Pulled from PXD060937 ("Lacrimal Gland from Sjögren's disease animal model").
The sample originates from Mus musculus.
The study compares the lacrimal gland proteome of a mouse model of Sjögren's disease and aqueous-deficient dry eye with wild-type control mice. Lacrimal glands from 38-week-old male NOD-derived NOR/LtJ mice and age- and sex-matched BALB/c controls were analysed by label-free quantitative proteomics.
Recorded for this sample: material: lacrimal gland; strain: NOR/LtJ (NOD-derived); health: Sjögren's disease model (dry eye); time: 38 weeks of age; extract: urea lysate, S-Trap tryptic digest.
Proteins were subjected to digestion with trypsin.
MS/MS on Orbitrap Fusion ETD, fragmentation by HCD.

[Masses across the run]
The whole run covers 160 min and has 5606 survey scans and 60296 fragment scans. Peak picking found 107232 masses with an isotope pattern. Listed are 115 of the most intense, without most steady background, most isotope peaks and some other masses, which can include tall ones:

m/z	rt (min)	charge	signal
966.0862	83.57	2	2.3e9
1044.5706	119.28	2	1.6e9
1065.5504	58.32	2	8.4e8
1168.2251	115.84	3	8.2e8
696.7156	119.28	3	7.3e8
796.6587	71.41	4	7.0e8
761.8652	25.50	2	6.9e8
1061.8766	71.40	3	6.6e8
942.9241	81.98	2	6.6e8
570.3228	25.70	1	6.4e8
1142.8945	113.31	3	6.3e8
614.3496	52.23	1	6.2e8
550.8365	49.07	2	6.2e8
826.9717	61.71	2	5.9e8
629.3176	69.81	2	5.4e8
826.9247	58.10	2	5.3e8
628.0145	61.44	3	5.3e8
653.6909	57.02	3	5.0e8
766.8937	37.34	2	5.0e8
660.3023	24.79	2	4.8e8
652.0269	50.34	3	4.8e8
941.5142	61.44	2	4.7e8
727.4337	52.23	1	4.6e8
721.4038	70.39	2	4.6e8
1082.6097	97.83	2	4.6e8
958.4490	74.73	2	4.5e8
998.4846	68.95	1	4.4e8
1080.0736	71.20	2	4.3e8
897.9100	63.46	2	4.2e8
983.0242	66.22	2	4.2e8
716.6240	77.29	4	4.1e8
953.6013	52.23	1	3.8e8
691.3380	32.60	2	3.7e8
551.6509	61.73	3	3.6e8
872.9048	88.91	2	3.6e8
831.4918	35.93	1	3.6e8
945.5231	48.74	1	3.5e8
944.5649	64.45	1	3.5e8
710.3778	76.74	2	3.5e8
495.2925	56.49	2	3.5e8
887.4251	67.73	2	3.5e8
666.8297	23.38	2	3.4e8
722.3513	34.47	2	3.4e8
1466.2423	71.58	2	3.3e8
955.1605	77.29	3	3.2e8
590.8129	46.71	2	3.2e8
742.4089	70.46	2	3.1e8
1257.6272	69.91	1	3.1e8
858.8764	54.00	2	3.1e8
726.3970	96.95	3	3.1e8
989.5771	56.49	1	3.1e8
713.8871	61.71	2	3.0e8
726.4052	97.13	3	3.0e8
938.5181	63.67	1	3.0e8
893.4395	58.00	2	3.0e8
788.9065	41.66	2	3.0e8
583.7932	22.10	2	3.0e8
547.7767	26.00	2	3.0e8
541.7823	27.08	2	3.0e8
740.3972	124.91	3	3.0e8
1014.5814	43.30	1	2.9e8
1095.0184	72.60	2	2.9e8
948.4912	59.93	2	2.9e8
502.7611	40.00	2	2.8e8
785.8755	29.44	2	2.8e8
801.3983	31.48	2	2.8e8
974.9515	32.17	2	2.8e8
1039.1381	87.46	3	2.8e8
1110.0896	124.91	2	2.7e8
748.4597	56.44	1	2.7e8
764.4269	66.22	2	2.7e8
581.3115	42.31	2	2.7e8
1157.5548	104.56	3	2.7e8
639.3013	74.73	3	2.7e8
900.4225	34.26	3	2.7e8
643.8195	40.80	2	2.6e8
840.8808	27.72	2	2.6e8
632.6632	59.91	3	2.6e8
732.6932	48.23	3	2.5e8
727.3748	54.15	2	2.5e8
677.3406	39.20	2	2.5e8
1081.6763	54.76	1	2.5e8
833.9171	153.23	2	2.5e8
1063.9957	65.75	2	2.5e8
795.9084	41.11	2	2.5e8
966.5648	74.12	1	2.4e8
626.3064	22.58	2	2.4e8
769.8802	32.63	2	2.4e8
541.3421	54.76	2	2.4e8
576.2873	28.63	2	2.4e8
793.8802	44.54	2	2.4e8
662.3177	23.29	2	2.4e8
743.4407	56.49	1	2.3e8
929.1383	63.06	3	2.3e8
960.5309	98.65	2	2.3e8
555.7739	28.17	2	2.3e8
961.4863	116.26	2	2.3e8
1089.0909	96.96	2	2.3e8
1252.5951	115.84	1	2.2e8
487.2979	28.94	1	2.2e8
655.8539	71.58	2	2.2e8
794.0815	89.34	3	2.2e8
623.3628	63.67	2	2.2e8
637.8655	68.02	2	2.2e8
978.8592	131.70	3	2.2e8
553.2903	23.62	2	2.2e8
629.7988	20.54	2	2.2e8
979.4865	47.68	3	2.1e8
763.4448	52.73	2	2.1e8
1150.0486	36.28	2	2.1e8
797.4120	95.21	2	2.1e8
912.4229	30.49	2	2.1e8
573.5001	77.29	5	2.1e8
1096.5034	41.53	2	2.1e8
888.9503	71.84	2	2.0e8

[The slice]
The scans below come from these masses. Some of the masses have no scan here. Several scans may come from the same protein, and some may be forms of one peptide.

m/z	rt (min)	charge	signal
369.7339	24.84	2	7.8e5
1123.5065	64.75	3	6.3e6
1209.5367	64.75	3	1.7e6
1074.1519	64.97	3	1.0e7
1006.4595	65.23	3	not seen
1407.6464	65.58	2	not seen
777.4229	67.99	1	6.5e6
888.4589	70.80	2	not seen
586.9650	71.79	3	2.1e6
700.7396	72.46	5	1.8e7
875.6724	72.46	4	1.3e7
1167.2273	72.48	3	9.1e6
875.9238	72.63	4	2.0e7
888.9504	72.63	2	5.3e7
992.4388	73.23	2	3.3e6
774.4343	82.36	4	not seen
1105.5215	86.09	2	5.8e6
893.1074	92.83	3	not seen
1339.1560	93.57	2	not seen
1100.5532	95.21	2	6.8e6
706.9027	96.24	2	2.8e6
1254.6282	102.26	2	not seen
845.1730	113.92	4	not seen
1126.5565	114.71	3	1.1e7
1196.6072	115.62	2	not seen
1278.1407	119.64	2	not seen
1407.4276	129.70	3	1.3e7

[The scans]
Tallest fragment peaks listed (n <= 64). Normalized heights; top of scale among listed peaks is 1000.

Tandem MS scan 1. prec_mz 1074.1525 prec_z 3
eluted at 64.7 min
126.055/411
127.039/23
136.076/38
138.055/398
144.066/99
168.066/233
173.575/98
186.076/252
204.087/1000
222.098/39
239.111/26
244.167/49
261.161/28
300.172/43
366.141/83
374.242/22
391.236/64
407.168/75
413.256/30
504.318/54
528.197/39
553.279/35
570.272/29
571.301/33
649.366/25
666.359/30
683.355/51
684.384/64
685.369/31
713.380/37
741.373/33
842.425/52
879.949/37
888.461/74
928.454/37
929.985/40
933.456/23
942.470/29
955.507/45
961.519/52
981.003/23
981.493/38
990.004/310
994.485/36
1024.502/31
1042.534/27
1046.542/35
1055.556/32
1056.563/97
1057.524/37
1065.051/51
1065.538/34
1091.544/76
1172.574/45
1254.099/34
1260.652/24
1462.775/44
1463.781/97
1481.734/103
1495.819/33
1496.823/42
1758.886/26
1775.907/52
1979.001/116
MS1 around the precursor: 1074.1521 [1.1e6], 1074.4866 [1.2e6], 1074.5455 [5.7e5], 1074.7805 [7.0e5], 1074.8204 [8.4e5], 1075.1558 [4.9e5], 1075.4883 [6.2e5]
Peak identities:
244.167,y2 +PK
300.172,b2 +LW
413.256,b3 +L
713.380,b5 +YH
842.425,b6 +E
955.507,b7 +L
1042.534,b8 +S
1260.652,b10 +AF
138.055,ox HexNAc fragment
144.066,ox HexNAc fragment
168.066,ox HexNAc-2H2O
186.076,ox HexNAc-H2O
204.087,ox HexNAc
366.141,ox HexHexNAc
528.197,ox Hex2HexNAc
888.461,Y0(2+)
990.004,Y1(2+)
1091.544,Y2(2+)
1172.574,Y3(2+)
1775.907,Y0
1979.001,Y1
136.076,imm(Y)
Top candidate: LWLYHELSAFNGTPK with an N-glycan of about 1445 Da, composition not settled
Confidence: strong, 90%

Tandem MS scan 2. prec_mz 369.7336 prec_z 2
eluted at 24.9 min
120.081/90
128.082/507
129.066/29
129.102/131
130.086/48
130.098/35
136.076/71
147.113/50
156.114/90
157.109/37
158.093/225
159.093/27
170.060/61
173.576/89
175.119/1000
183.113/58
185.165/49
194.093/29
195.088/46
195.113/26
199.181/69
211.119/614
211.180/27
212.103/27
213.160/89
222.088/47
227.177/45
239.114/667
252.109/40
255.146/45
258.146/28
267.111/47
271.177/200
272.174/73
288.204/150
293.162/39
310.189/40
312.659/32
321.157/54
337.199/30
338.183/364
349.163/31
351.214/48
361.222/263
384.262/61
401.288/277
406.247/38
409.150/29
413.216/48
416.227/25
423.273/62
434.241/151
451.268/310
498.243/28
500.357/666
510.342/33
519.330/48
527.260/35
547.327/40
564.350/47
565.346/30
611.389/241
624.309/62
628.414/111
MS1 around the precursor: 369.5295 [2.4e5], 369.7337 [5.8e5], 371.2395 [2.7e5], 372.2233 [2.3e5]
Peak identities:
175.119,y1 +R
272.174,y2 +P
129.066,b2 +AG
564.350,b6
157.109,y1-H2O
158.093,y1-NH3
255.146,y2-NH3
547.327,b6-NH3
361.222,precursor-NH3(2+)
Top candidate: AGPLKPR
Confidence: moderate, 75%
Not ruled out: none of these - very weak, 25%

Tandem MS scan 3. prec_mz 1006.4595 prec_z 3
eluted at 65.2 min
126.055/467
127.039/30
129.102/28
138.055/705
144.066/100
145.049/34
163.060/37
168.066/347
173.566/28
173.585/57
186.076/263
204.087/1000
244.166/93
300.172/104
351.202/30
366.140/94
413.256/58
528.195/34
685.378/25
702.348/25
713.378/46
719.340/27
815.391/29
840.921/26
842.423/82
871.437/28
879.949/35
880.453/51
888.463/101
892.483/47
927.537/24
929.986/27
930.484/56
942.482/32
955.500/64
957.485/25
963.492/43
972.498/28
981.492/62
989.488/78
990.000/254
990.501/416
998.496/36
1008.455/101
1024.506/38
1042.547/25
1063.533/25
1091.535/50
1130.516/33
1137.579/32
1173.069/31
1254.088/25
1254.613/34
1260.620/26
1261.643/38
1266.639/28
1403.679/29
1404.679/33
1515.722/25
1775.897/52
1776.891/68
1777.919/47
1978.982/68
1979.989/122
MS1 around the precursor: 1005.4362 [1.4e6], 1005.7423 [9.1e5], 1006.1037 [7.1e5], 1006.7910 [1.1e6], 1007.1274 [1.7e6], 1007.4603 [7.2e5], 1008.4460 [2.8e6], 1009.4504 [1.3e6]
Peak identities:
244.166,y2 +PK
1063.533,y10
300.172,b2 +LW
413.256,b3 +L
713.378,b5 +YH
842.423,b6 +E
955.500,b7 +L
1042.547,b8 +S
1260.620,b10 +AF
815.391,b14(2+)
129.102,y1-H2O
1024.506,b8-H2O
1515.722,b13-NH3
138.055,ox HexNAc fragment
144.066,ox HexNAc fragment
168.066,ox HexNAc-2H2O
186.076,ox HexNAc-H2O
204.087,ox HexNAc
366.140,ox HexHexNAc
528.195,ox Hex2HexNAc
888.463,Y0(2+)
990.000,Y1(2+)
1091.535,Y2(2+)
1775.897,Y0
1978.982,Y1
990.501,Y1(2+)+i
1776.891,Y0+i
1979.989,Y1+i
Top candidate: LWLYHELSAFNGTPK with an N-glycan of about 1241 Da, composition not settled
Confidence: strong, 90%

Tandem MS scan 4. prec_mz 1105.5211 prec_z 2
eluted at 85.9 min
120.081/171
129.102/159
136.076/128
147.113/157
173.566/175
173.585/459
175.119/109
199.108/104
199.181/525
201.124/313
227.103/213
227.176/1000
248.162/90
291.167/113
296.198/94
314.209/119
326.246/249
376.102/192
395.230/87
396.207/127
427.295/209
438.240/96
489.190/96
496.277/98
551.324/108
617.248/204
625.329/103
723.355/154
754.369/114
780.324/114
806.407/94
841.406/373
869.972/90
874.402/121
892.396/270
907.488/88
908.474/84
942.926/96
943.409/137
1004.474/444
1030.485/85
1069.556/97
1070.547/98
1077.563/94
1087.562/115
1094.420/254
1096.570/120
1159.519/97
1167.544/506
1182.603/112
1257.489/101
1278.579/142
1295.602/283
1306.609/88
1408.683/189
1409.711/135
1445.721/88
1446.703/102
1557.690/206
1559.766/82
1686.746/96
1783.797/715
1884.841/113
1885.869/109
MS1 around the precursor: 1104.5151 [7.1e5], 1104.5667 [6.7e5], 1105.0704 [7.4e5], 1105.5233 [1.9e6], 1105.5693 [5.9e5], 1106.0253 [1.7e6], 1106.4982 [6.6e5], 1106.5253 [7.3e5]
Peak identities:
147.113,y1 +K
248.162,y2 +T
395.230,y3 +F
496.277,y4 +T
625.329,y5 +E
754.369,y6 +E
841.406,y7 +S
1004.474,y8 +Y
1167.544,y9 +Y
1295.602,y10 +Q
1408.683,y11 +L
1557.690,y12 +C[Methylthio]
1686.746,y13 +E
1783.797,y14 +P
892.396,y14(2+)
1884.841,y15 +T
942.926,y15(2+)
227.176,b2 +IL
326.246,b3 +V
427.295,b4 +T
129.102,y1-H2O
1278.579,y10-NH3
199.181,a2
199.108,int. TP
201.124,int. VT
227.103,int. PE
296.198,int. LVT-H2O
314.209,int. LVT
376.102,int. PEC[Methylthio]
489.190,int. PEC[Methylthio]L
617.248,int. PEC[Methylthio]LQ
120.081,imm(F)
136.076,imm(Y)
Top candidate: ILVTPEC[Methylthio]LQYYSEETFTK
Confidence: very strong, 99%

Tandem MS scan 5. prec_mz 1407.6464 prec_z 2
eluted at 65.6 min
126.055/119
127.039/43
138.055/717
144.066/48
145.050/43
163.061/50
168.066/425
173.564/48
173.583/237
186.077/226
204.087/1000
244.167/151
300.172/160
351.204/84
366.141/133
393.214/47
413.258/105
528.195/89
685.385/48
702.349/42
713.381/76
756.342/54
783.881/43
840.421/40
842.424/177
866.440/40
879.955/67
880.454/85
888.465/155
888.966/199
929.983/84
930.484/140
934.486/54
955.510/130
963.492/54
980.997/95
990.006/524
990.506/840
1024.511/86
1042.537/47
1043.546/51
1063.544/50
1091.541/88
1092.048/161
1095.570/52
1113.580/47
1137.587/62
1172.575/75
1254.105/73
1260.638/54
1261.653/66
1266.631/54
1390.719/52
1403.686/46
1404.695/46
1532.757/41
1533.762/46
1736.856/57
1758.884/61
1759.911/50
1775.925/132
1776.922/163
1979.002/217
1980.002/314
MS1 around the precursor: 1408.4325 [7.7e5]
Peak identities:
244.167,y2 +PK
1063.544,y10
300.172,b2 +LW
413.258,b3 +L
713.381,b5 +YH
842.424,b6 +E
955.510,b7 +L
1042.537,b8 +S
1113.580,b9 +A
1260.638,b10 +F
1532.757,b13 +NGT
1095.570,b9-H2O
685.385,a5
138.055,ox HexNAc fragment
144.066,ox HexNAc fragment
168.066,ox HexNAc-2H2O
186.077,ox HexNAc-H2O
204.087,ox HexNAc
366.141,ox HexHexNAc
528.195,ox Hex2HexNAc
888.465,Y0(2+)
990.006,Y1(2+)
1091.541,Y2(2+)
1172.575,Y3(2+)
1775.925,Y0
1979.002,Y1
888.966,Y0(2+)+i
990.506,Y1(2+)+i
1043.546,b8+i
1092.048,Y2(2+)+i
1533.762,b13+i
1776.922,Y0+i
1980.002,Y1+i
Top candidate: LWLYHELSAFNGTPK with an N-glycan of about 1038 Da, composition not settled
Confidence: strong, 90%

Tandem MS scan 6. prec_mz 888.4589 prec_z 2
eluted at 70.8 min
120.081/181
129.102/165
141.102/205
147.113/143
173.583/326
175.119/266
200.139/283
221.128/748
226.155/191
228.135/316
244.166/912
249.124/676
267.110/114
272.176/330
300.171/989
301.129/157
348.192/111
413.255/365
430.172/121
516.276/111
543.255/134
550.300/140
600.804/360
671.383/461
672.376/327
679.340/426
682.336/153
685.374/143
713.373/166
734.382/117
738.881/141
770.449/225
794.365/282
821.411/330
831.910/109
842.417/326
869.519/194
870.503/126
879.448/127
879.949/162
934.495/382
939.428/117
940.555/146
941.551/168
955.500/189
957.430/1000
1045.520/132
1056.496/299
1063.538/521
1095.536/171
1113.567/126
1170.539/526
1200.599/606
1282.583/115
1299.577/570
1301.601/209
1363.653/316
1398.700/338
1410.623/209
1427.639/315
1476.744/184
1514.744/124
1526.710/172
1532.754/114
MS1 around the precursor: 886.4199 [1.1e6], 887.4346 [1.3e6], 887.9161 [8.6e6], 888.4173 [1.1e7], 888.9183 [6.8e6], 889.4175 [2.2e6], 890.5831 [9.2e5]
Peak identities:
147.113,y1 +K
244.166,y2 +P
516.276,y5 +NGT
734.382,y7 +AF
821.411,y8 +S
934.495,y9 +L
1063.538,y10 +E
1200.599,y11 +H
600.804,y11(2+)
1363.653,y12 +Y
682.336,y12(2+)
1476.744,y13 +L
738.881,y13(2+)
831.910,y14(2+) +W
300.171,b2 +LW
413.255,b3 +L
713.373,b5 +YH
842.417,b6 +E
955.500,b7 +L
1113.567,b9 +SA
1532.754,b13
129.102,y1-H2O
226.155,y2-H2O
1045.520,y10-H2O
679.340,b11-NH3(2+)
1514.744,b13-H2O
272.176,a2
879.448,precursor-H2O(2+)
879.949,precursor-NH3(2+)
267.110,int. HE
301.129,int. YH
430.172,int. YHE
543.255,int. LYHE
120.081,imm(F)
Top candidate: LWLYHELSAFNGTPK
Confidence: very strong, 99%
Further peaks fit a co-eluting peptide: TFVQENVYDEFVER (2+), giving y1 175.119, b2 249.124, b3 348.192, y4 550.300, y6 794.365, y7 957.430, y8 1056.496, y9 1170.539, y10 1299.577, y11 1427.639, y12 1526.710

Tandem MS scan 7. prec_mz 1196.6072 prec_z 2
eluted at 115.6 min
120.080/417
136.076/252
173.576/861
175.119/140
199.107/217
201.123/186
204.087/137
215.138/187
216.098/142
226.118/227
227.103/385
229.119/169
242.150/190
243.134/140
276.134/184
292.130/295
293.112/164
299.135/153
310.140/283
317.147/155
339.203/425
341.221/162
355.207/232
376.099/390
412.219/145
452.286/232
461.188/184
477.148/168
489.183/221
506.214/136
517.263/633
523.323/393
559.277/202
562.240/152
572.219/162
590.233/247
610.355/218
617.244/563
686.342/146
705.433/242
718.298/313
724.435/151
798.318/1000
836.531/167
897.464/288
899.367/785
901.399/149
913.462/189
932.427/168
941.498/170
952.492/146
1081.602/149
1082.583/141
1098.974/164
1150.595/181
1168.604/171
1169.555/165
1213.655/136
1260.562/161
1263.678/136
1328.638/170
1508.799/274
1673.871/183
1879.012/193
Peak identities:
310.140,y2 +QY
572.219,y4 +C[Methylthio]L
798.318,y6 +PE
899.367,y7 +T
216.098,b2 +SQ
317.147,b3 +T
559.277,b5 +LE
897.464,b8 +PQI
1081.602,b10 +LA
1168.604,b11 +S
292.130,y2-H2O
293.112,y2-NH3
299.135,b3-H2O
412.219,b4-H2O
1150.595,b11-H2O
1263.678,b12-H2O
339.203,int. PQI
376.099,int. PEC[Methylthio]
452.286,int. PQIL
477.148,int. TPEC[Methylthio]
489.183,int. PEC[Methylthio]L
523.323,int. PQILA
610.355,int. PQILAS
617.244,int. PEC[Methylthio]LQ
136.076,imm(Y)
Top candidate: SQTLEPQILASILVTPEC[Methylthio]LQY
Confidence: very strong, 99%

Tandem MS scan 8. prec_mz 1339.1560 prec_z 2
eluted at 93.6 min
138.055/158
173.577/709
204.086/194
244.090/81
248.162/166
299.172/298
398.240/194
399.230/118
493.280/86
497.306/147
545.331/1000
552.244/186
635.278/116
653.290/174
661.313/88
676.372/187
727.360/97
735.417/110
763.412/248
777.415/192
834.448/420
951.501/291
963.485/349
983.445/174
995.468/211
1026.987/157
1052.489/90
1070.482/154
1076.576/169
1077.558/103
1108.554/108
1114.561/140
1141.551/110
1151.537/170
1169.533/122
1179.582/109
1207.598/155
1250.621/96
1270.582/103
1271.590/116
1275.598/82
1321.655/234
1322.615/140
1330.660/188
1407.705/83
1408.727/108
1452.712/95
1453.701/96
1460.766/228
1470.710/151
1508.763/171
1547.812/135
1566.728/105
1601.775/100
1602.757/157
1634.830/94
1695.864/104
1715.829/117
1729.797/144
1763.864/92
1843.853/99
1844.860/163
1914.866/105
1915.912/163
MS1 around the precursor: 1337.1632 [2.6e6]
Peak identities:
248.162,y2 +TK
545.331,y5 +PSI
676.372,y6 +M
777.415,y7 +T
963.485,y9 +GE
1076.576,y10 +L
1207.598,y11 +M
1407.705,y13 +SL
1508.763,y14 +T
1843.853,y17 +C[Methylthio]SV
299.172,b3 +GLQ
398.240,b4 +V
497.306,b5 +V
763.412,b7 +EH
834.448,b8 +A
983.445,b9 +C[Methylthio]
1070.482,b10 +S
1169.533,b11 +V
1270.582,b12 +T
1470.710,b14 +SL
1601.775,b15 +M
1151.537,b11-H2O
1452.712,b14-H2O
1453.701,b14-NH3
735.417,a7
1141.551,a11
1330.660,precursor-NH3(2+)
1271.590,b12+i
1844.860,y17+i
Top candidate: GLQVVEHAC[Methylthio]SVTSLMLGETMPSITK
Confidence: very strong, 99%

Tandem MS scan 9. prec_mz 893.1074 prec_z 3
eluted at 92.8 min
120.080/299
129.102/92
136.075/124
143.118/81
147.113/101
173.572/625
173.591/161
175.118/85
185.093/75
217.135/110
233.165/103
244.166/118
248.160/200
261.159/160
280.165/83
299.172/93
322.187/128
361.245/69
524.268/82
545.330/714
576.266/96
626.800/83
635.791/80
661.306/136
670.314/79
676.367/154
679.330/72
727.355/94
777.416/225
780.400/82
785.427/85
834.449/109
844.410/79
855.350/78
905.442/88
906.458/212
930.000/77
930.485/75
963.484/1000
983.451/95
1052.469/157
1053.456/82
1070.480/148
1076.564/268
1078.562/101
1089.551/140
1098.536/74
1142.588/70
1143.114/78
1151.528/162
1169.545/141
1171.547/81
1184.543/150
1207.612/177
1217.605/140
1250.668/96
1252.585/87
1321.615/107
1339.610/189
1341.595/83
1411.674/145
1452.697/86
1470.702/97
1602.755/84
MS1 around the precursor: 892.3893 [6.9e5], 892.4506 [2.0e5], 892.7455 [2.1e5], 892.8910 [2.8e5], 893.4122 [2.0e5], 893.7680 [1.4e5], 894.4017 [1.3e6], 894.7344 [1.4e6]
The same neutral mass as scan 8, at another charge. Shared peaks include that scan's b14, y2, y5, y6, y7, y9, y10 and y11.
Peak identities:
147.113,y1 +K
248.160,y2 +T
361.245,y3 +I
545.330,y5 +PS
676.367,y6 +M
777.416,y7 +T
906.458,y8 +E
963.484,y9 +G
1076.564,y10 +L
1207.612,y11 +M
299.172,b3 +GLQ
834.449,b8
983.451,b9 +C[Methylthio]
1070.480,b10 +S
1169.545,b11 +V
635.791,b12(2+) +T
1470.702,b14 +SL
129.102,y1-H2O
1052.469,b10-H2O
1053.456,b10-NH3
1151.528,b11-H2O
576.266,b11-H2O(2+)
1252.585,b12-H2O
626.800,b12-H2O(2+)
1339.610,b13-H2O
670.314,b13-H2O(2+)
1452.697,b14-H2O
727.355,b14-NH3(2+)
143.118,a2
185.093,int. PS
Top candidate: GLQVVEHAC[Methylthio]SVTSLMLGETMPSITK
Confidence: very strong, 99%

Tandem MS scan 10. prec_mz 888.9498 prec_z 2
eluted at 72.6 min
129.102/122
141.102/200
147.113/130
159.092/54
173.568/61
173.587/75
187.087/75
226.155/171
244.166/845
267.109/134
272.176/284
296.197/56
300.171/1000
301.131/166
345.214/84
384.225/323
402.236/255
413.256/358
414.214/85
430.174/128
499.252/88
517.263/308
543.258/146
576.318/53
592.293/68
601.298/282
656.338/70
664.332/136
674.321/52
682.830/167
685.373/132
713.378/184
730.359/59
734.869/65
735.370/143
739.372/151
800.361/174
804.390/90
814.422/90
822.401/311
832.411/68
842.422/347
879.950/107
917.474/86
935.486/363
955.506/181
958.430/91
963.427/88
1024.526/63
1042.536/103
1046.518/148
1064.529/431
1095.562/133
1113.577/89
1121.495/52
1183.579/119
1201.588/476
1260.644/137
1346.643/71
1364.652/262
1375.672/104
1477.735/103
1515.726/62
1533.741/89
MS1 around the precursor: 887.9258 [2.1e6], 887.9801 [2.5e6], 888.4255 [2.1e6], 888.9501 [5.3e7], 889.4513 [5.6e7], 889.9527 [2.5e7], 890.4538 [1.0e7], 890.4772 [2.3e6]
Against scan 6, the neutral mass is about 0.98 Da heavier. Recurring here: scan 6's b2, b3, b5, b6, b7, b9, y1 and y2. Shifted by that mass: scan 6's b13 to 1533.741, y5 to 517.263, y7 to 735.370, y8 to 822.401, y9 to 935.486.
Peak identities:
147.113,y1 +K
244.166,y2 +P
345.214,y3 +T
402.236,y4 +G
517.263,y5 +N[Deamidated]
664.332,y6 +F
735.370,y7 +A
822.401,y8 +S
935.486,y9 +L
1064.529,y10 +E
1201.588,y11 +H
601.298,y11(2+)
1364.652,y12 +Y
682.830,y12(2+)
1477.735,y13 +L
739.372,y13(2+)
832.411,y14(2+) +W
300.171,b2 +LW
413.256,b3 +L
576.318,b4 +Y
713.378,b5 +H
842.422,b6 +E
955.506,b7 +L
1042.536,b8 +S
1113.577,b9 +A
1260.644,b10 +F
1375.672,b11 +N[Deamidated]
1533.741,b13 +GT
129.102,y1-H2O
226.155,y2-H2O
384.225,y4-H2O
499.252,y5-H2O
804.390,y8-H2O
917.474,y9-H2O
1046.518,y10-H2O
1183.579,y11-H2O
592.293,y11-H2O(2+)
1346.643,y12-H2O
674.321,y12-NH3(2+)
730.359,y13-H2O(2+)
1024.526,b8-H2O
1095.562,b9-H2O
1515.726,b13-H2O
272.176,a2
814.422,a6
879.950,precursor-H2O(2+)
267.109,int. HE
301.131,int. YH
414.214,int. LYH
430.174,int. YHE
543.258,int. LYHE
159.092,imm(W)
Top candidate: LWLYHELSAFN[Deamidated]GTPK
Confidence: very strong, 99%

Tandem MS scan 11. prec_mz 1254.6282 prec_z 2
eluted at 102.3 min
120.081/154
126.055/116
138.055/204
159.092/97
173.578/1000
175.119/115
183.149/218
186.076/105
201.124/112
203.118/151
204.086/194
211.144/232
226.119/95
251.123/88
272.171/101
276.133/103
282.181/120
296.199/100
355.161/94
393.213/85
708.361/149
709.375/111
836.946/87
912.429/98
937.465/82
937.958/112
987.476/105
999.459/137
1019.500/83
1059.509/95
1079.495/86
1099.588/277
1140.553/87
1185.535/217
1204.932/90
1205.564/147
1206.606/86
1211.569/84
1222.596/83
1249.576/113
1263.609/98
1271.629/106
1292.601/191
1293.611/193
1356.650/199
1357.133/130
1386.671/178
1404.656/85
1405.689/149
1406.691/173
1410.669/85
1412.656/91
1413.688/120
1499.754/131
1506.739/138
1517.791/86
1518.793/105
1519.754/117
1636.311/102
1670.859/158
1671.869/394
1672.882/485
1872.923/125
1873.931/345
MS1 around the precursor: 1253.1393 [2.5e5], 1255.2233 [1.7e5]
Peak identities:
1099.588,y10
1271.629,y12 +GD
1386.671,y13 +D
1499.754,y14 +I
1506.739,b14
1872.923,b18-NH3
120.081,imm(F)
Top candidate: LFQSFSDALIDGDPQAALEELTK
Confidence: weak, 60%
Not ruled out: none of these - weak, 40%

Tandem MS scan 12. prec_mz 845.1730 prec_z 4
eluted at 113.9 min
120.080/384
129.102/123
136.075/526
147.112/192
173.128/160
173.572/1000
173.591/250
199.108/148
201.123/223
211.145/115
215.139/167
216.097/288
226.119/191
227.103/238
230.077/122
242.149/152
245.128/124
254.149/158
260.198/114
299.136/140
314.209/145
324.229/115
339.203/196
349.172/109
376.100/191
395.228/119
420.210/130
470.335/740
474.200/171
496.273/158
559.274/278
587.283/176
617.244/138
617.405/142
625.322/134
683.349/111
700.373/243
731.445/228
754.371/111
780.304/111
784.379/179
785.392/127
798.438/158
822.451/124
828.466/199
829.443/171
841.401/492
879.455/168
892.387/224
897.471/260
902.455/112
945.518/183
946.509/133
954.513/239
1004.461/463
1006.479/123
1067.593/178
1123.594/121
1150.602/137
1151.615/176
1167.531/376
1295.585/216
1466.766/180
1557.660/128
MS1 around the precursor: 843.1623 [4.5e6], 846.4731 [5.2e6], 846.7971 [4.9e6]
Relative to scan 7, this peptide measures about 985.46 Da heavier. Shared peaks include that scan's b2, b5 and b8. Shifted by that mass: scan 7's y2 to 1295.585 (y10 here), y4 to 1557.660 (y12 here).
Peak identities:
147.112,y1 +K
395.228,y3 +FT
496.273,y4 +T
625.322,y5 +E
754.371,y6 +E
841.401,y7 +S
1004.461,y8 +Y
1167.531,y9 +Y
1295.585,y10 +Q
1557.660,y12 +C[Methylthio]L
892.387,y14(2+) +PE
216.097,b2 +SQ
559.274,b5 +TLE
784.379,b7 +PQ
897.471,b8 +I
129.102,y1-H2O
299.136,b3-H2O
879.455,b8-H2O
1150.602,b11-H2O
1151.615,b11-NH3
314.209,int. SIL
339.203,int. PQI
376.100,int. PEC[Methylthio]
617.244,int. PEC[Methylthio]LQ
780.304,int. PEC[Methylthio]LQY
120.080,imm(F)
136.075,imm(Y)
Top candidate: SQTLEPQILASILVTPEC[Methylthio]LQYYSEETFTK
Confidence: strong, 90%

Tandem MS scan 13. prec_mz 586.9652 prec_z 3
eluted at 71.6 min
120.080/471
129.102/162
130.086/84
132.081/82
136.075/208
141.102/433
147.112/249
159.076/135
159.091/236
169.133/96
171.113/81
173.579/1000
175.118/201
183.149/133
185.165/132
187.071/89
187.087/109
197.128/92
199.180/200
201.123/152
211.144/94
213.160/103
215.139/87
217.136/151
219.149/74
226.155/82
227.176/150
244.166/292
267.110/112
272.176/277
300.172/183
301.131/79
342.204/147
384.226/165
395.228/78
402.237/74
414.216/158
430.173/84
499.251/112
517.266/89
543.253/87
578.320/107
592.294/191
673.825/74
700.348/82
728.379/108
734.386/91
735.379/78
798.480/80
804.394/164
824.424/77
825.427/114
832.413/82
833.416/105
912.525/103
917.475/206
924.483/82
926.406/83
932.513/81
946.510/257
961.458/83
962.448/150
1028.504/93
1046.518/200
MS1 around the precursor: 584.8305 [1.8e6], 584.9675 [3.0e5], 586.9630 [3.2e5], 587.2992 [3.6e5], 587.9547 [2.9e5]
Compared with scan 6, this peptide measures about 17.03 Da lighter. Recurring here: that scan's b2, y1 and y2. Shifted by that mass, divided by the ion's charge: that scan's y5 to 499.251, y8 to 804.394, y9 to 917.475, y10 to 1046.518, y11(2+) to 592.294.
Peak identities:
147.112,y1 +K
244.166,y2 +P
402.237,y4 +GT
499.251,y5 +N[Ammonia-loss]
804.394,y8 +SAF
917.475,y9 +L
1046.518,y10 +E
592.294,y11(2+) +H
673.825,y12(2+) +Y
300.172,b2 +LW
129.102,y1-H2O
130.086,y1-NH3
226.155,y2-H2O
384.226,y4-H2O
1028.504,y10-H2O
824.424,b6-H2O
272.176,a2
414.216,int. LYH
430.173,int. YHE
120.080,imm(F)
136.075,imm(Y)
159.091,imm(W)
Top candidate: LWLYHELSAFN[Ammonia-loss]GTPK
Confidence: weak, 60%
Not ruled out: none of these - weak, 40%

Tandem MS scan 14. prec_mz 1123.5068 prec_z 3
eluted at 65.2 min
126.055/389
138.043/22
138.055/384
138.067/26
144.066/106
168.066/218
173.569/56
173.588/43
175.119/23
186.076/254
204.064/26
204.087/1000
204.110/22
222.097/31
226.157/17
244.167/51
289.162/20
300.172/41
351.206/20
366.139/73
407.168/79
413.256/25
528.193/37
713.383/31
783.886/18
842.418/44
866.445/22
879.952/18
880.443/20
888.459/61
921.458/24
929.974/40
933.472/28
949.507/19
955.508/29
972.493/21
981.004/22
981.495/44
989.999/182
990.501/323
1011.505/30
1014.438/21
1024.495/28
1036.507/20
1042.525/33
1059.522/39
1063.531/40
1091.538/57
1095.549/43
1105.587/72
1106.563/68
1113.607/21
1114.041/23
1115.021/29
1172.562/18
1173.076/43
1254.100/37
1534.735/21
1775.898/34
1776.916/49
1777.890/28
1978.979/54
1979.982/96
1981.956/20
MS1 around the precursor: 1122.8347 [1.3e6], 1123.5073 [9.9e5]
Peak identities:
244.167,y2 +PK
1063.531,y10
300.172,b2 +LW
413.256,b3 +L
713.383,b5 +YH
842.418,b6 +E
955.508,b7 +L
1042.525,b8 +S
226.157,y2-H2O
1095.549,b9-H2O
138.055,ox HexNAc fragment
144.066,ox HexNAc fragment
168.066,ox HexNAc-2H2O
186.076,ox HexNAc-H2O
204.087,ox HexNAc
366.139,ox HexHexNAc
528.193,ox Hex2HexNAc
888.459,Y0(2+)
989.999,Y1(2+)
1091.538,Y2(2+)
1172.562,Y3(2+)
1775.898,Y0
1978.979,Y1
990.501,Y1(2+)+i
1776.916,Y0+i
1979.982,Y1+i
Top candidate: LWLYHELSAFNGTPK with an N-glycan of about 1591 Da, composition not settled, taking the precursor as the M+2 isotope peak
Confidence: strong, 90%

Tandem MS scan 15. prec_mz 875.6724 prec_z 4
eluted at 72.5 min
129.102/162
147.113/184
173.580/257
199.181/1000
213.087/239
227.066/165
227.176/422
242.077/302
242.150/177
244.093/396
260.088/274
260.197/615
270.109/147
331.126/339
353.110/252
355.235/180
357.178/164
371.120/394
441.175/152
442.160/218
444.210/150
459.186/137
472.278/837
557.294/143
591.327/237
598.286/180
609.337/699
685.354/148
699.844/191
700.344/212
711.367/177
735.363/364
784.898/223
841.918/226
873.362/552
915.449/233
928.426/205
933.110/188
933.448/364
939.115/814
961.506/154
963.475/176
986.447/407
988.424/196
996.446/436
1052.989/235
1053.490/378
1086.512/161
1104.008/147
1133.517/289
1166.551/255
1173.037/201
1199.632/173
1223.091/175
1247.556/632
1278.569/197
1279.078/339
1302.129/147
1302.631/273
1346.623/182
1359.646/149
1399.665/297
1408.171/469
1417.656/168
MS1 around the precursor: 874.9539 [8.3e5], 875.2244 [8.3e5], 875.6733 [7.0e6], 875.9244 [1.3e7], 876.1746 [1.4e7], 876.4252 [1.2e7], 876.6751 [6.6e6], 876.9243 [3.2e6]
Peak identities:
147.113,y1 +K
260.197,y2 +I
472.278,y4 +PD
609.337,y5 +H
873.362,y7 +C[Methylthio]D
986.447,y8 +I
1133.517,y9 +F
1247.556,y10 +N
1346.623,y11 +V
1417.656,y12 +A
996.446,y17(2+)
1052.989,y18(2+) +I
1166.551,y20(2+) +NI
1223.091,y21(2+) +L
1302.129,y23(2+) +GT
1359.646,y24(2+) +D
1408.171,y25(2+) +P
939.115,y25(3+)
227.176,b2 +LL
355.235,b3 +Q
557.294,b5 +DS
685.354,b7 +GA
129.102,y1-H2O
591.327,y5-H2O
199.181,a2
213.087,int. PD
242.077,int. DSG-H2O
242.150,int. LQ
244.093,int. QD
260.088,int. DSG
270.109,int. PDG
331.126,int. QDS
357.178,int. LQD
444.210,int. LQDS
598.286,int. PDGTLN
1053.490,y18(2+)+i
1302.631,y23(2+)+i
Top candidate: LLQDSGAPDGTLNIIHGQHDAVNFIC[Methylthio]DHPDIK
Confidence: very strong, 99%

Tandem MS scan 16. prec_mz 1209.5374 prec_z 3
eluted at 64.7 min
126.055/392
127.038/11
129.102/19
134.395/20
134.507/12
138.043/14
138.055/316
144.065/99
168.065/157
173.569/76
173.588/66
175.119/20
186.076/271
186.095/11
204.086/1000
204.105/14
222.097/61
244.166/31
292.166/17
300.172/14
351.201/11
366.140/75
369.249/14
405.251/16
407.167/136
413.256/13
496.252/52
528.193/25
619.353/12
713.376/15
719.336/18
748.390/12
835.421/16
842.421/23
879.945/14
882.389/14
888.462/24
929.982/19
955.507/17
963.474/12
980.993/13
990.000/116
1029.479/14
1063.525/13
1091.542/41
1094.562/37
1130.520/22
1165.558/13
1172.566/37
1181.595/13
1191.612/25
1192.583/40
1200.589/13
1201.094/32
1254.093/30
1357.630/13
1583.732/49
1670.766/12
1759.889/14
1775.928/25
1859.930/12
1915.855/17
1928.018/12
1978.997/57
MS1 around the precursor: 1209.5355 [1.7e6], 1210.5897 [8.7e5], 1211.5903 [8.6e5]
Peak identities:
244.166,y2 +PK
1200.589,y11
300.172,b2 +LW
413.256,b3 +L
713.376,b5 +YH
842.421,b6 +E
955.507,b7 +L
129.102,y1-H2O
138.055,ox HexNAc fragment
144.065,ox HexNAc fragment
168.065,ox HexNAc-2H2O
186.076,ox HexNAc-H2O
204.086,ox HexNAc
366.140,ox HexHexNAc
528.193,ox Hex2HexNAc
888.462,Y0(2+)
990.000,Y1(2+)
1091.542,Y2(2+)
1172.566,Y3(2+)
1775.928,Y0
1978.997,Y1
Top candidate: LWLYHELSAFNGTPK, glycosylated (about 1851 Da of glycan, composition uncertain)
Confidence: strong, 90%

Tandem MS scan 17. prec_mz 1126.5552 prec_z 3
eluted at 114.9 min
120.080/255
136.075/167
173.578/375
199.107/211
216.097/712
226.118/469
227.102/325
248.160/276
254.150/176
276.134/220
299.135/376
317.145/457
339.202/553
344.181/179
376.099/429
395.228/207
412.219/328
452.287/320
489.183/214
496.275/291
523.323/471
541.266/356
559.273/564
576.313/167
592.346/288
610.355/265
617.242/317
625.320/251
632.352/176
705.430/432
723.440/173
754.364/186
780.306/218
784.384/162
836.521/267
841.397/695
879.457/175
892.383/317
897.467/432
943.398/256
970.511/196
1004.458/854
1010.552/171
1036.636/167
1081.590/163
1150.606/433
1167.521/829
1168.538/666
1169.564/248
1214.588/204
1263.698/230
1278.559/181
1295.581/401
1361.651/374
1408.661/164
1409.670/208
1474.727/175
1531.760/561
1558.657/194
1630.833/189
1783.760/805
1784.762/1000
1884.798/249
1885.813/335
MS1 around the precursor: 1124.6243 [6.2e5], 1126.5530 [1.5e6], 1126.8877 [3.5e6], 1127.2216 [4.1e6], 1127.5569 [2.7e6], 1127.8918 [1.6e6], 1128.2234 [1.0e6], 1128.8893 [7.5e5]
The same neutral mass as scan 12, in a different charge state. Recurring here: that scan's y4, y5, y6, y7, y8, y9, y10 and y14(2+).
Peak identities:
248.160,y2 +TK
395.228,y3 +F
496.275,y4 +T
625.320,y5 +E
754.364,y6 +E
841.397,y7 +S
1004.458,y8 +Y
1167.521,y9 +Y
1295.581,y10 +Q
1408.661,y11 +L
1783.760,y14 +PEC[Methylthio]
892.383,y14(2+)
1884.798,y15 +T
1474.727,y25(2+)
216.097,b2 +SQ
317.145,b3 +T
559.273,b5 +LE
784.384,b7 +PQ
897.467,b8 +I
1010.552,b9 +L
1081.590,b10 +A
1278.559,y10-NH3
299.135,b3-H2O
412.219,b4-H2O
541.266,b5-H2O
879.457,b8-H2O
1150.606,b11-H2O
1263.698,b12-H2O
199.107,int. TP
226.118,int. PQ
227.102,int. EP
339.202,int. PQI
344.181,int. TLE
376.099,int. PEC[Methylthio]
452.287,int. PQIL
489.183,int. PEC[Methylthio]L
523.323,int. PQILA
610.355,int. PQILAS
617.242,int. PEC[Methylthio]LQ
780.306,int. PEC[Methylthio]LQY
120.080,imm(F)
136.075,imm(Y)
1409.670,y11+i
1784.762,y14+i
1885.813,y15+i
Top candidate: SQTLEPQILASILVTPEC[Methylthio]LQYYSEETFTK
Confidence: very strong, 99%

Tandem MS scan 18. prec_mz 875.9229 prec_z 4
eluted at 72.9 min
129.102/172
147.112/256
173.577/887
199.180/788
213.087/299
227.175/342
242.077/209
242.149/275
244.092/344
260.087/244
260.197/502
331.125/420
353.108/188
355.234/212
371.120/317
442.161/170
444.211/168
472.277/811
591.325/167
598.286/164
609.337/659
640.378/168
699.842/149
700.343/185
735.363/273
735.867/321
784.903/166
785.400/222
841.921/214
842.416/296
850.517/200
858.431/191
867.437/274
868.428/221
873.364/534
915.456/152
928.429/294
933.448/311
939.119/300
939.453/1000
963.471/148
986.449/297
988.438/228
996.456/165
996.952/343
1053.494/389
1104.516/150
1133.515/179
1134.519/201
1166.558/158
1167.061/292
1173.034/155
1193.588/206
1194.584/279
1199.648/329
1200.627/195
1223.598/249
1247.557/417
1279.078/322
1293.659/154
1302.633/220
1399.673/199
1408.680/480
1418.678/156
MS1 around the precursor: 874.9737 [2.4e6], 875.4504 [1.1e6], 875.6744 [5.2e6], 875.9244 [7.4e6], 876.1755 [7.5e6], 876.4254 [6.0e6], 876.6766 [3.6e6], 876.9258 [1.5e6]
Peak identities:
147.112,y1 +K
260.197,y2 +I
472.277,y4 +PD
609.337,y5 +H
873.364,y7 +C[Methylthio]D
986.449,y8 +I
1133.515,y9 +F
1247.557,y10 +N
996.456,y17(2+)
1166.558,y20(2+) +NII
868.428,y23(3+) +GTL
939.119,y25(3+) +PD
227.175,b2 +LL
355.234,b3 +Q
129.102,y1-H2O
591.325,y5-H2O
1399.673,y12-H2O
199.180,a2
242.077,int. DSG-H2O
260.087,int. DSG
331.125,int. QDS
444.211,int. LQDS
598.286,int. PDGTLN
939.453,y25(3+)+i
996.952,y17(2+)+i
1134.519,y9+i
1167.061,y20(2+)+i
Top candidate: LLQDSGAPDGTLNIIHGQHDAVNFIC[Methylthio]DHPDIK at M+1
Confidence: weak, 55%
Not ruled out: LLQDSGAPDGTLNIIHGQ[Deamidated]HDAVNFIC[Methylthio]DHPDIK - very weak, 20%; LLQDSGAPDGTLN[Deamidated]IIHGQHDAVNFIC[Methylthio]DHPDIK - very weak, 10%; none of these - very weak, 15%

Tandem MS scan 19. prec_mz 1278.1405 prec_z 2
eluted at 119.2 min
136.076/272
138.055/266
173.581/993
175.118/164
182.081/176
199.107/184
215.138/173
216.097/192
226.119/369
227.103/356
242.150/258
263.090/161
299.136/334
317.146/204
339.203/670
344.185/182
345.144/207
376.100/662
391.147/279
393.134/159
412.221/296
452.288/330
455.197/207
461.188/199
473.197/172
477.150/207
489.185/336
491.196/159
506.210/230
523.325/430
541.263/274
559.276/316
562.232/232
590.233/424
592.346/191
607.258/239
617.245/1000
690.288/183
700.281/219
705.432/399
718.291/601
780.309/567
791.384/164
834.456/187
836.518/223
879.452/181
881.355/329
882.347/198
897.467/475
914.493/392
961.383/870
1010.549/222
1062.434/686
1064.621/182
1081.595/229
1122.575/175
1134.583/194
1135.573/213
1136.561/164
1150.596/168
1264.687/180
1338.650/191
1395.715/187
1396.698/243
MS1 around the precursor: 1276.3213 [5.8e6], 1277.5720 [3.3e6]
Relative to scan 7, the neutral mass is about 163.07 Da heavier. Shared peaks include that scan's b2, b3, b5, b8 and b10. Moved by the same mass: that scan's y2 to 473.197 (y3 here), y6 to 961.383 (y7 here), y7 to 1062.434 (y8 here).
Peak identities:
182.081,y1 +Y
345.144,y2 +Y
473.197,y3 +Q
961.383,y7
1062.434,y8 +T
216.097,b2 +SQ
317.146,b3 +T
559.276,b5 +LE
897.467,b8 +PQI
1010.549,b9 +L
1081.595,b10 +A
299.136,b3-H2O
412.221,b4-H2O
541.263,b5-H2O
879.452,b8-H2O
1150.596,b11-H2O
1264.687,b12-NH3
339.203,int. PQI
376.100,int. PEC[Methylthio]
391.147,int. C[Methylthio]LQ
452.288,int. PQIL
477.150,int. TPEC[Methylthio]
489.185,int. PEC[Methylthio]L
523.325,int. PQILA
617.245,int. PEC[Methylthio]LQ
780.309,int. PEC[Methylthio]LQY
136.076,imm(Y)
Top candidate: SQTLEPQILASILVTPEC[Methylthio]LQYY
Confidence: very strong, 99%

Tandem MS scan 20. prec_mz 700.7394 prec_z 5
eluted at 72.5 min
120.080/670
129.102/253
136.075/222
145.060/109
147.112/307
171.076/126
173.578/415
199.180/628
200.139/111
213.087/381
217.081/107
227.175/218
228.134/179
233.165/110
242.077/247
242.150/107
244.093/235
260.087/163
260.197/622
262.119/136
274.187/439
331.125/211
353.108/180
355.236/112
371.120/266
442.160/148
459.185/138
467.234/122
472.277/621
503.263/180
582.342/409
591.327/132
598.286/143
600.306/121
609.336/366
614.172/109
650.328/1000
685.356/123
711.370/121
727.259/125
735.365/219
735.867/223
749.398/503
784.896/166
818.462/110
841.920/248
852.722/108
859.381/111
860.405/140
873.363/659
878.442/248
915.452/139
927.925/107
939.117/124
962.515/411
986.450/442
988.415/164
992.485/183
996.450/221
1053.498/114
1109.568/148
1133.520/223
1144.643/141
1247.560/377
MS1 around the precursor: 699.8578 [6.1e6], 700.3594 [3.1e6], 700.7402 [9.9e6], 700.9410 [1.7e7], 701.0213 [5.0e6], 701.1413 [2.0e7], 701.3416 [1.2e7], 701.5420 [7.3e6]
The same neutral mass as scan 15, at another charge and at about the same time. Recurring here: scan 15's y4, y5, y7, y8, y9, y10, y17(2+) and y25(3+).
Peak identities:
147.112,y1 +K
260.197,y2 +I
472.277,y4 +PD
609.336,y5 +H
873.363,y7 +C[Methylthio]D
986.450,y8 +I
1133.520,y9 +F
1247.560,y10 +N
927.925,y16(2+)
996.450,y17(2+) +H
939.117,y25(3+)
227.175,b2 +LL
355.236,b3 +Q
685.356,b7
129.102,y1-H2O
591.327,y5-H2O
199.180,a2
242.077,int. DSG-H2O
260.087,int. DSG
331.125,int. QDS
598.286,int. PDGTLN
120.080,imm(F)
Top candidate: LLQDSGAPDGTLNIIHGQHDAVNFIC[Methylthio]DHPDIK
Confidence: strong, 90%

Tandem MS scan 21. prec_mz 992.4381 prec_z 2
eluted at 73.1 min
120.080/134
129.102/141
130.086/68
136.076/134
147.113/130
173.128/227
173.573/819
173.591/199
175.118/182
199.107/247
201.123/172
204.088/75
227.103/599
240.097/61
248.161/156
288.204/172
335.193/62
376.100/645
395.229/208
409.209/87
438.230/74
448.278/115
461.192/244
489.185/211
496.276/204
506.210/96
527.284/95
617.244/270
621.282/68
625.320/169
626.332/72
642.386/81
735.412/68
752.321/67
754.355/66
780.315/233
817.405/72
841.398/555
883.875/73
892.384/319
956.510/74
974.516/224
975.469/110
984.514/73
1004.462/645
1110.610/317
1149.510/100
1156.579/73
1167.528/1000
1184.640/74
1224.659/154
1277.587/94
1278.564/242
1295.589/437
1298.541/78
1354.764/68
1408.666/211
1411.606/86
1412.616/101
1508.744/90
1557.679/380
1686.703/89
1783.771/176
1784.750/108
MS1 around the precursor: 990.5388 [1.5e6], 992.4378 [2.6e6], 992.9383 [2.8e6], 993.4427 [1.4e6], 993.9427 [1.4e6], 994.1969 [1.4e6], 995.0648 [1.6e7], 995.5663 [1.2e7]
Relative to scan 4, this peptide measures about 226.17 Da lighter. The peaks in common include that scan's y7, y8, y9, y10, y11, y12, y14 and y14(2+). Moved by the same mass: scan 4's b4 to 201.123 (b2 here).
Peak identities:
147.113,y1 +K
248.161,y2 +T
395.229,y3 +F
496.276,y4 +T
625.320,y5 +E
754.355,y6 +E
841.398,y7 +S
1004.462,y8 +Y
1167.528,y9 +Y
1295.589,y10 +Q
1408.666,y11 +L
1557.679,y12 +C[Methylthio]
1686.703,y13 +E
1783.771,y14 +P
892.384,y14(2+)
201.123,b2 +VT
129.102,y1-H2O
130.086,y1-NH3
1149.510,y9-H2O
1277.587,y10-H2O
1278.564,y10-NH3
883.875,y14-NH3(2+)
409.209,b4-H2O
173.128,a2
199.107,int. TP
227.103,int. PE
376.100,int. PEC[Methylthio]
489.185,int. PEC[Methylthio]L
617.244,int. PEC[Methylthio]LQ
120.080,imm(F)
136.076,imm(Y)
Top candidate: VTPEC[Methylthio]LQYYSEETFTK
Confidence: very strong, 99%

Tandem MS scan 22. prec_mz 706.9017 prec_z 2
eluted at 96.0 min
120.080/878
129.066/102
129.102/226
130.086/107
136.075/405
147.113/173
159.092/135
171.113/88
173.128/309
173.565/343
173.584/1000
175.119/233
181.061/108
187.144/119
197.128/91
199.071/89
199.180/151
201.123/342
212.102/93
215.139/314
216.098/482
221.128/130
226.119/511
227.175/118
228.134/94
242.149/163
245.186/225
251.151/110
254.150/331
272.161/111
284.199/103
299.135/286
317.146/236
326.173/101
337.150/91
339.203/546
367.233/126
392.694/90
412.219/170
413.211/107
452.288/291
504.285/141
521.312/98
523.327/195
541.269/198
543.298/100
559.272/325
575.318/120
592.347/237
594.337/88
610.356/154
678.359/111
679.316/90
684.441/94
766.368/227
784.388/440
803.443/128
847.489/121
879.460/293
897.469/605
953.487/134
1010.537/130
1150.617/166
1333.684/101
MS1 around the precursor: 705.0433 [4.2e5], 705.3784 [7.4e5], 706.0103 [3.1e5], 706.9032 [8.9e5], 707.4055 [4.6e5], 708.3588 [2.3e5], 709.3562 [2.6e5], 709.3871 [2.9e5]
Against scan 7, this peptide measures about 979.41 Da lighter. Recurring here: that scan's b2, b3, b5 and b8.
Peak identities:
245.186,y2 +IL
216.098,b2 +SQ
317.146,b3 +T
559.272,b5 +LE
784.388,b7 +PQ
897.469,b8 +I
227.175,y2-H2O
199.071,b2-NH3
299.135,b3-H2O
412.219,b4-H2O
766.368,b7-H2O
879.460,b8-H2O
1150.617,b11-H2O
254.150,int. LAS-H2O
272.161,int. LAS
339.203,int. PQI
452.288,int. PQIL
523.327,int. PQILA
610.356,int. PQILAS
Top candidate: SQTLEPQILASIL
Confidence: very strong, 99%

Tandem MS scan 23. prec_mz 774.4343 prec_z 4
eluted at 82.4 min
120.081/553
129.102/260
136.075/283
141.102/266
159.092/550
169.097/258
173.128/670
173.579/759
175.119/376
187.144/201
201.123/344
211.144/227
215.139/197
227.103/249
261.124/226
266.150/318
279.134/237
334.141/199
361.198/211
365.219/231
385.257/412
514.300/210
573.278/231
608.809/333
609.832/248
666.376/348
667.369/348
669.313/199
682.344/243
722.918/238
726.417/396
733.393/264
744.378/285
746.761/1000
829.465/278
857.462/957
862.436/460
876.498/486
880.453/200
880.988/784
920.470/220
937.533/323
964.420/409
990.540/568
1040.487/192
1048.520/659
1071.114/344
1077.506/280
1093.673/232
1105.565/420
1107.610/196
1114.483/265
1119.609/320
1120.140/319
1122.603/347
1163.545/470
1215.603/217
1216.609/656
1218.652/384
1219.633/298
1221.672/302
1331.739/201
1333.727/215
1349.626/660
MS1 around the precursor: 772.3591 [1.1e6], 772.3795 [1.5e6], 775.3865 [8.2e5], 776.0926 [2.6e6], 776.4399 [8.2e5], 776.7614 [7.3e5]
Peak identities:
175.119,y1 +R
385.257,y3 +PI
514.300,y4 +E
876.498,y7 +PHK
990.540,y8 +N
1105.565,y9 +D
1218.652,y10 +L
609.832,y10(2+)
1331.739,y11 +L
666.376,y11(2+)
722.918,y12(2+) +L
880.988,y15(2+) +SQT
937.533,y16(2+) +I
1071.114,y19(2+) +PAV
746.761,y20(3+) +P
1333.727,y24(2+)
211.144,b2 +LP
726.417,b7
857.462,b8 +M
1122.603,b11 +PPA
1221.672,b12 +V
829.465,a8
141.102,int. PA-CO
169.097,int. PA
173.128,int. IS-CO
187.144,int. TL-CO
201.123,int. IS
215.139,int. TL
227.103,int. EP
266.150,int. PPA
365.219,int. PPAV
120.081,imm(F)
Top candidate: LPAFSPLMPPAVISQTLLLDNPHKEPIR
Confidence: very strong, 99%

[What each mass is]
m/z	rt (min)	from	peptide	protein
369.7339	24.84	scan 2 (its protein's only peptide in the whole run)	AGPLKPR (uncertain)	Ppnx, if the peptide is right (rests on one peptide)
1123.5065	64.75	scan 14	LWLYHELSAFNGTPK plus an N-glycan near 1591 Da; its composition is open, taking the precursor as the M+2 isotope peak	Scgb2b24
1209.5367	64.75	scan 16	LWLYHELSAFNGTPK with an N-glycan of about 1851 Da, composition not settled	Scgb2b24
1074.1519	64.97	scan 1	LWLYHELSAFNGTPK carrying about 1445 Da of N-glycan of unsettled composition	Scgb2b24
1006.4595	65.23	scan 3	LWLYHELSAFNGTPK with an N-glycan of about 1241 Da, composition not settled	Scgb2b24
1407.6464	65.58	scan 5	LWLYHELSAFNGTPK plus an N-glycan near 1038 Da; its composition is open	Scgb2b24
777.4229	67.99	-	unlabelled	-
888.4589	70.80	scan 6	LWLYHELSAFNGTPK	Scgb2b24
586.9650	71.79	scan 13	LWLYHELSAFN[Ammonia-loss]GTPK (uncertain)	Scgb2b24, if the peptide is right
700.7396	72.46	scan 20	LLQDSGAPDGTLNIIHGQHDAVNFIC[Methylthio]DHPDIK	Aldh6a1
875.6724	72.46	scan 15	LLQDSGAPDGTLNIIHGQHDAVNFIC[Methylthio]DHPDIK	Aldh6a1
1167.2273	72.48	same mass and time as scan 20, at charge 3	LLQDSGAPDGTLNIIHGQHDAVNFIC[Methylthio]DHPDIK	Aldh6a1
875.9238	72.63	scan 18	LLQDSGAPDGTLNIIHGQHDAVNFIC[Methylthio]DHPDIK at M+1 (modification uncertain)	Aldh6a1
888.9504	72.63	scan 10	LWLYHELSAFN[Deamidated]GTPK	Scgb2b24
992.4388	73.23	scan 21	VTPEC[Methylthio]LQYYSEETFTK	Scgb2b24
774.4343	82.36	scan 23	LPAFSPLMPPAVISQTLLLDNPHKEPIR	Gga2
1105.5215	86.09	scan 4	ILVTPEC[Methylthio]LQYYSEETFTK	Scgb2b24
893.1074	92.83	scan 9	GLQVVEHAC[Methylthio]SVTSLMLGETMPSITK	Aldh6a1
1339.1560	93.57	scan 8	GLQVVEHAC[Methylthio]SVTSLMLGETMPSITK	Aldh6a1
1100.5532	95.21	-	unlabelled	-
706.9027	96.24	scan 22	SQTLEPQILASIL	Scgb2b24
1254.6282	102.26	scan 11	LFQSFSDALIDGDPQAALEELTK (uncertain)	Sugt1, if the peptide is right
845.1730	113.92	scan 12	SQTLEPQILASILVTPEC[Methylthio]LQYYSEETFTK	Scgb2b24
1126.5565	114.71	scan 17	SQTLEPQILASILVTPEC[Methylthio]LQYYSEETFTK	Scgb2b24
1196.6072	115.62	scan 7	SQTLEPQILASILVTPEC[Methylthio]LQY	Scgb2b24
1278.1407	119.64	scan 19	SQTLEPQILASILVTPEC[Methylthio]LQYY	Scgb2b24
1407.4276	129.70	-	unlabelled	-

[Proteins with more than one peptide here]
- Scans 1, 3, 4, 5, 6, 7, 10, 12, 14, 16, 17, 19, 21 and 22: 7 peptides of Secretoglobin family 2B member 24 (Scgb2b24, Q7M747). These scans cover residues 40-54 and 73-101 of its 112 residues. Scan 13 may belong here too.
- Scans 8, 9, 15, 18 and 20: 2 peptides of Methylmalonate-semialdehyde/malonate-semialdehyde dehydrogenase [acylating], mitochondrial (Aldh6a1, Q9EQ20). These scans cover residues 141-165 and 224-255 of its 535 residues.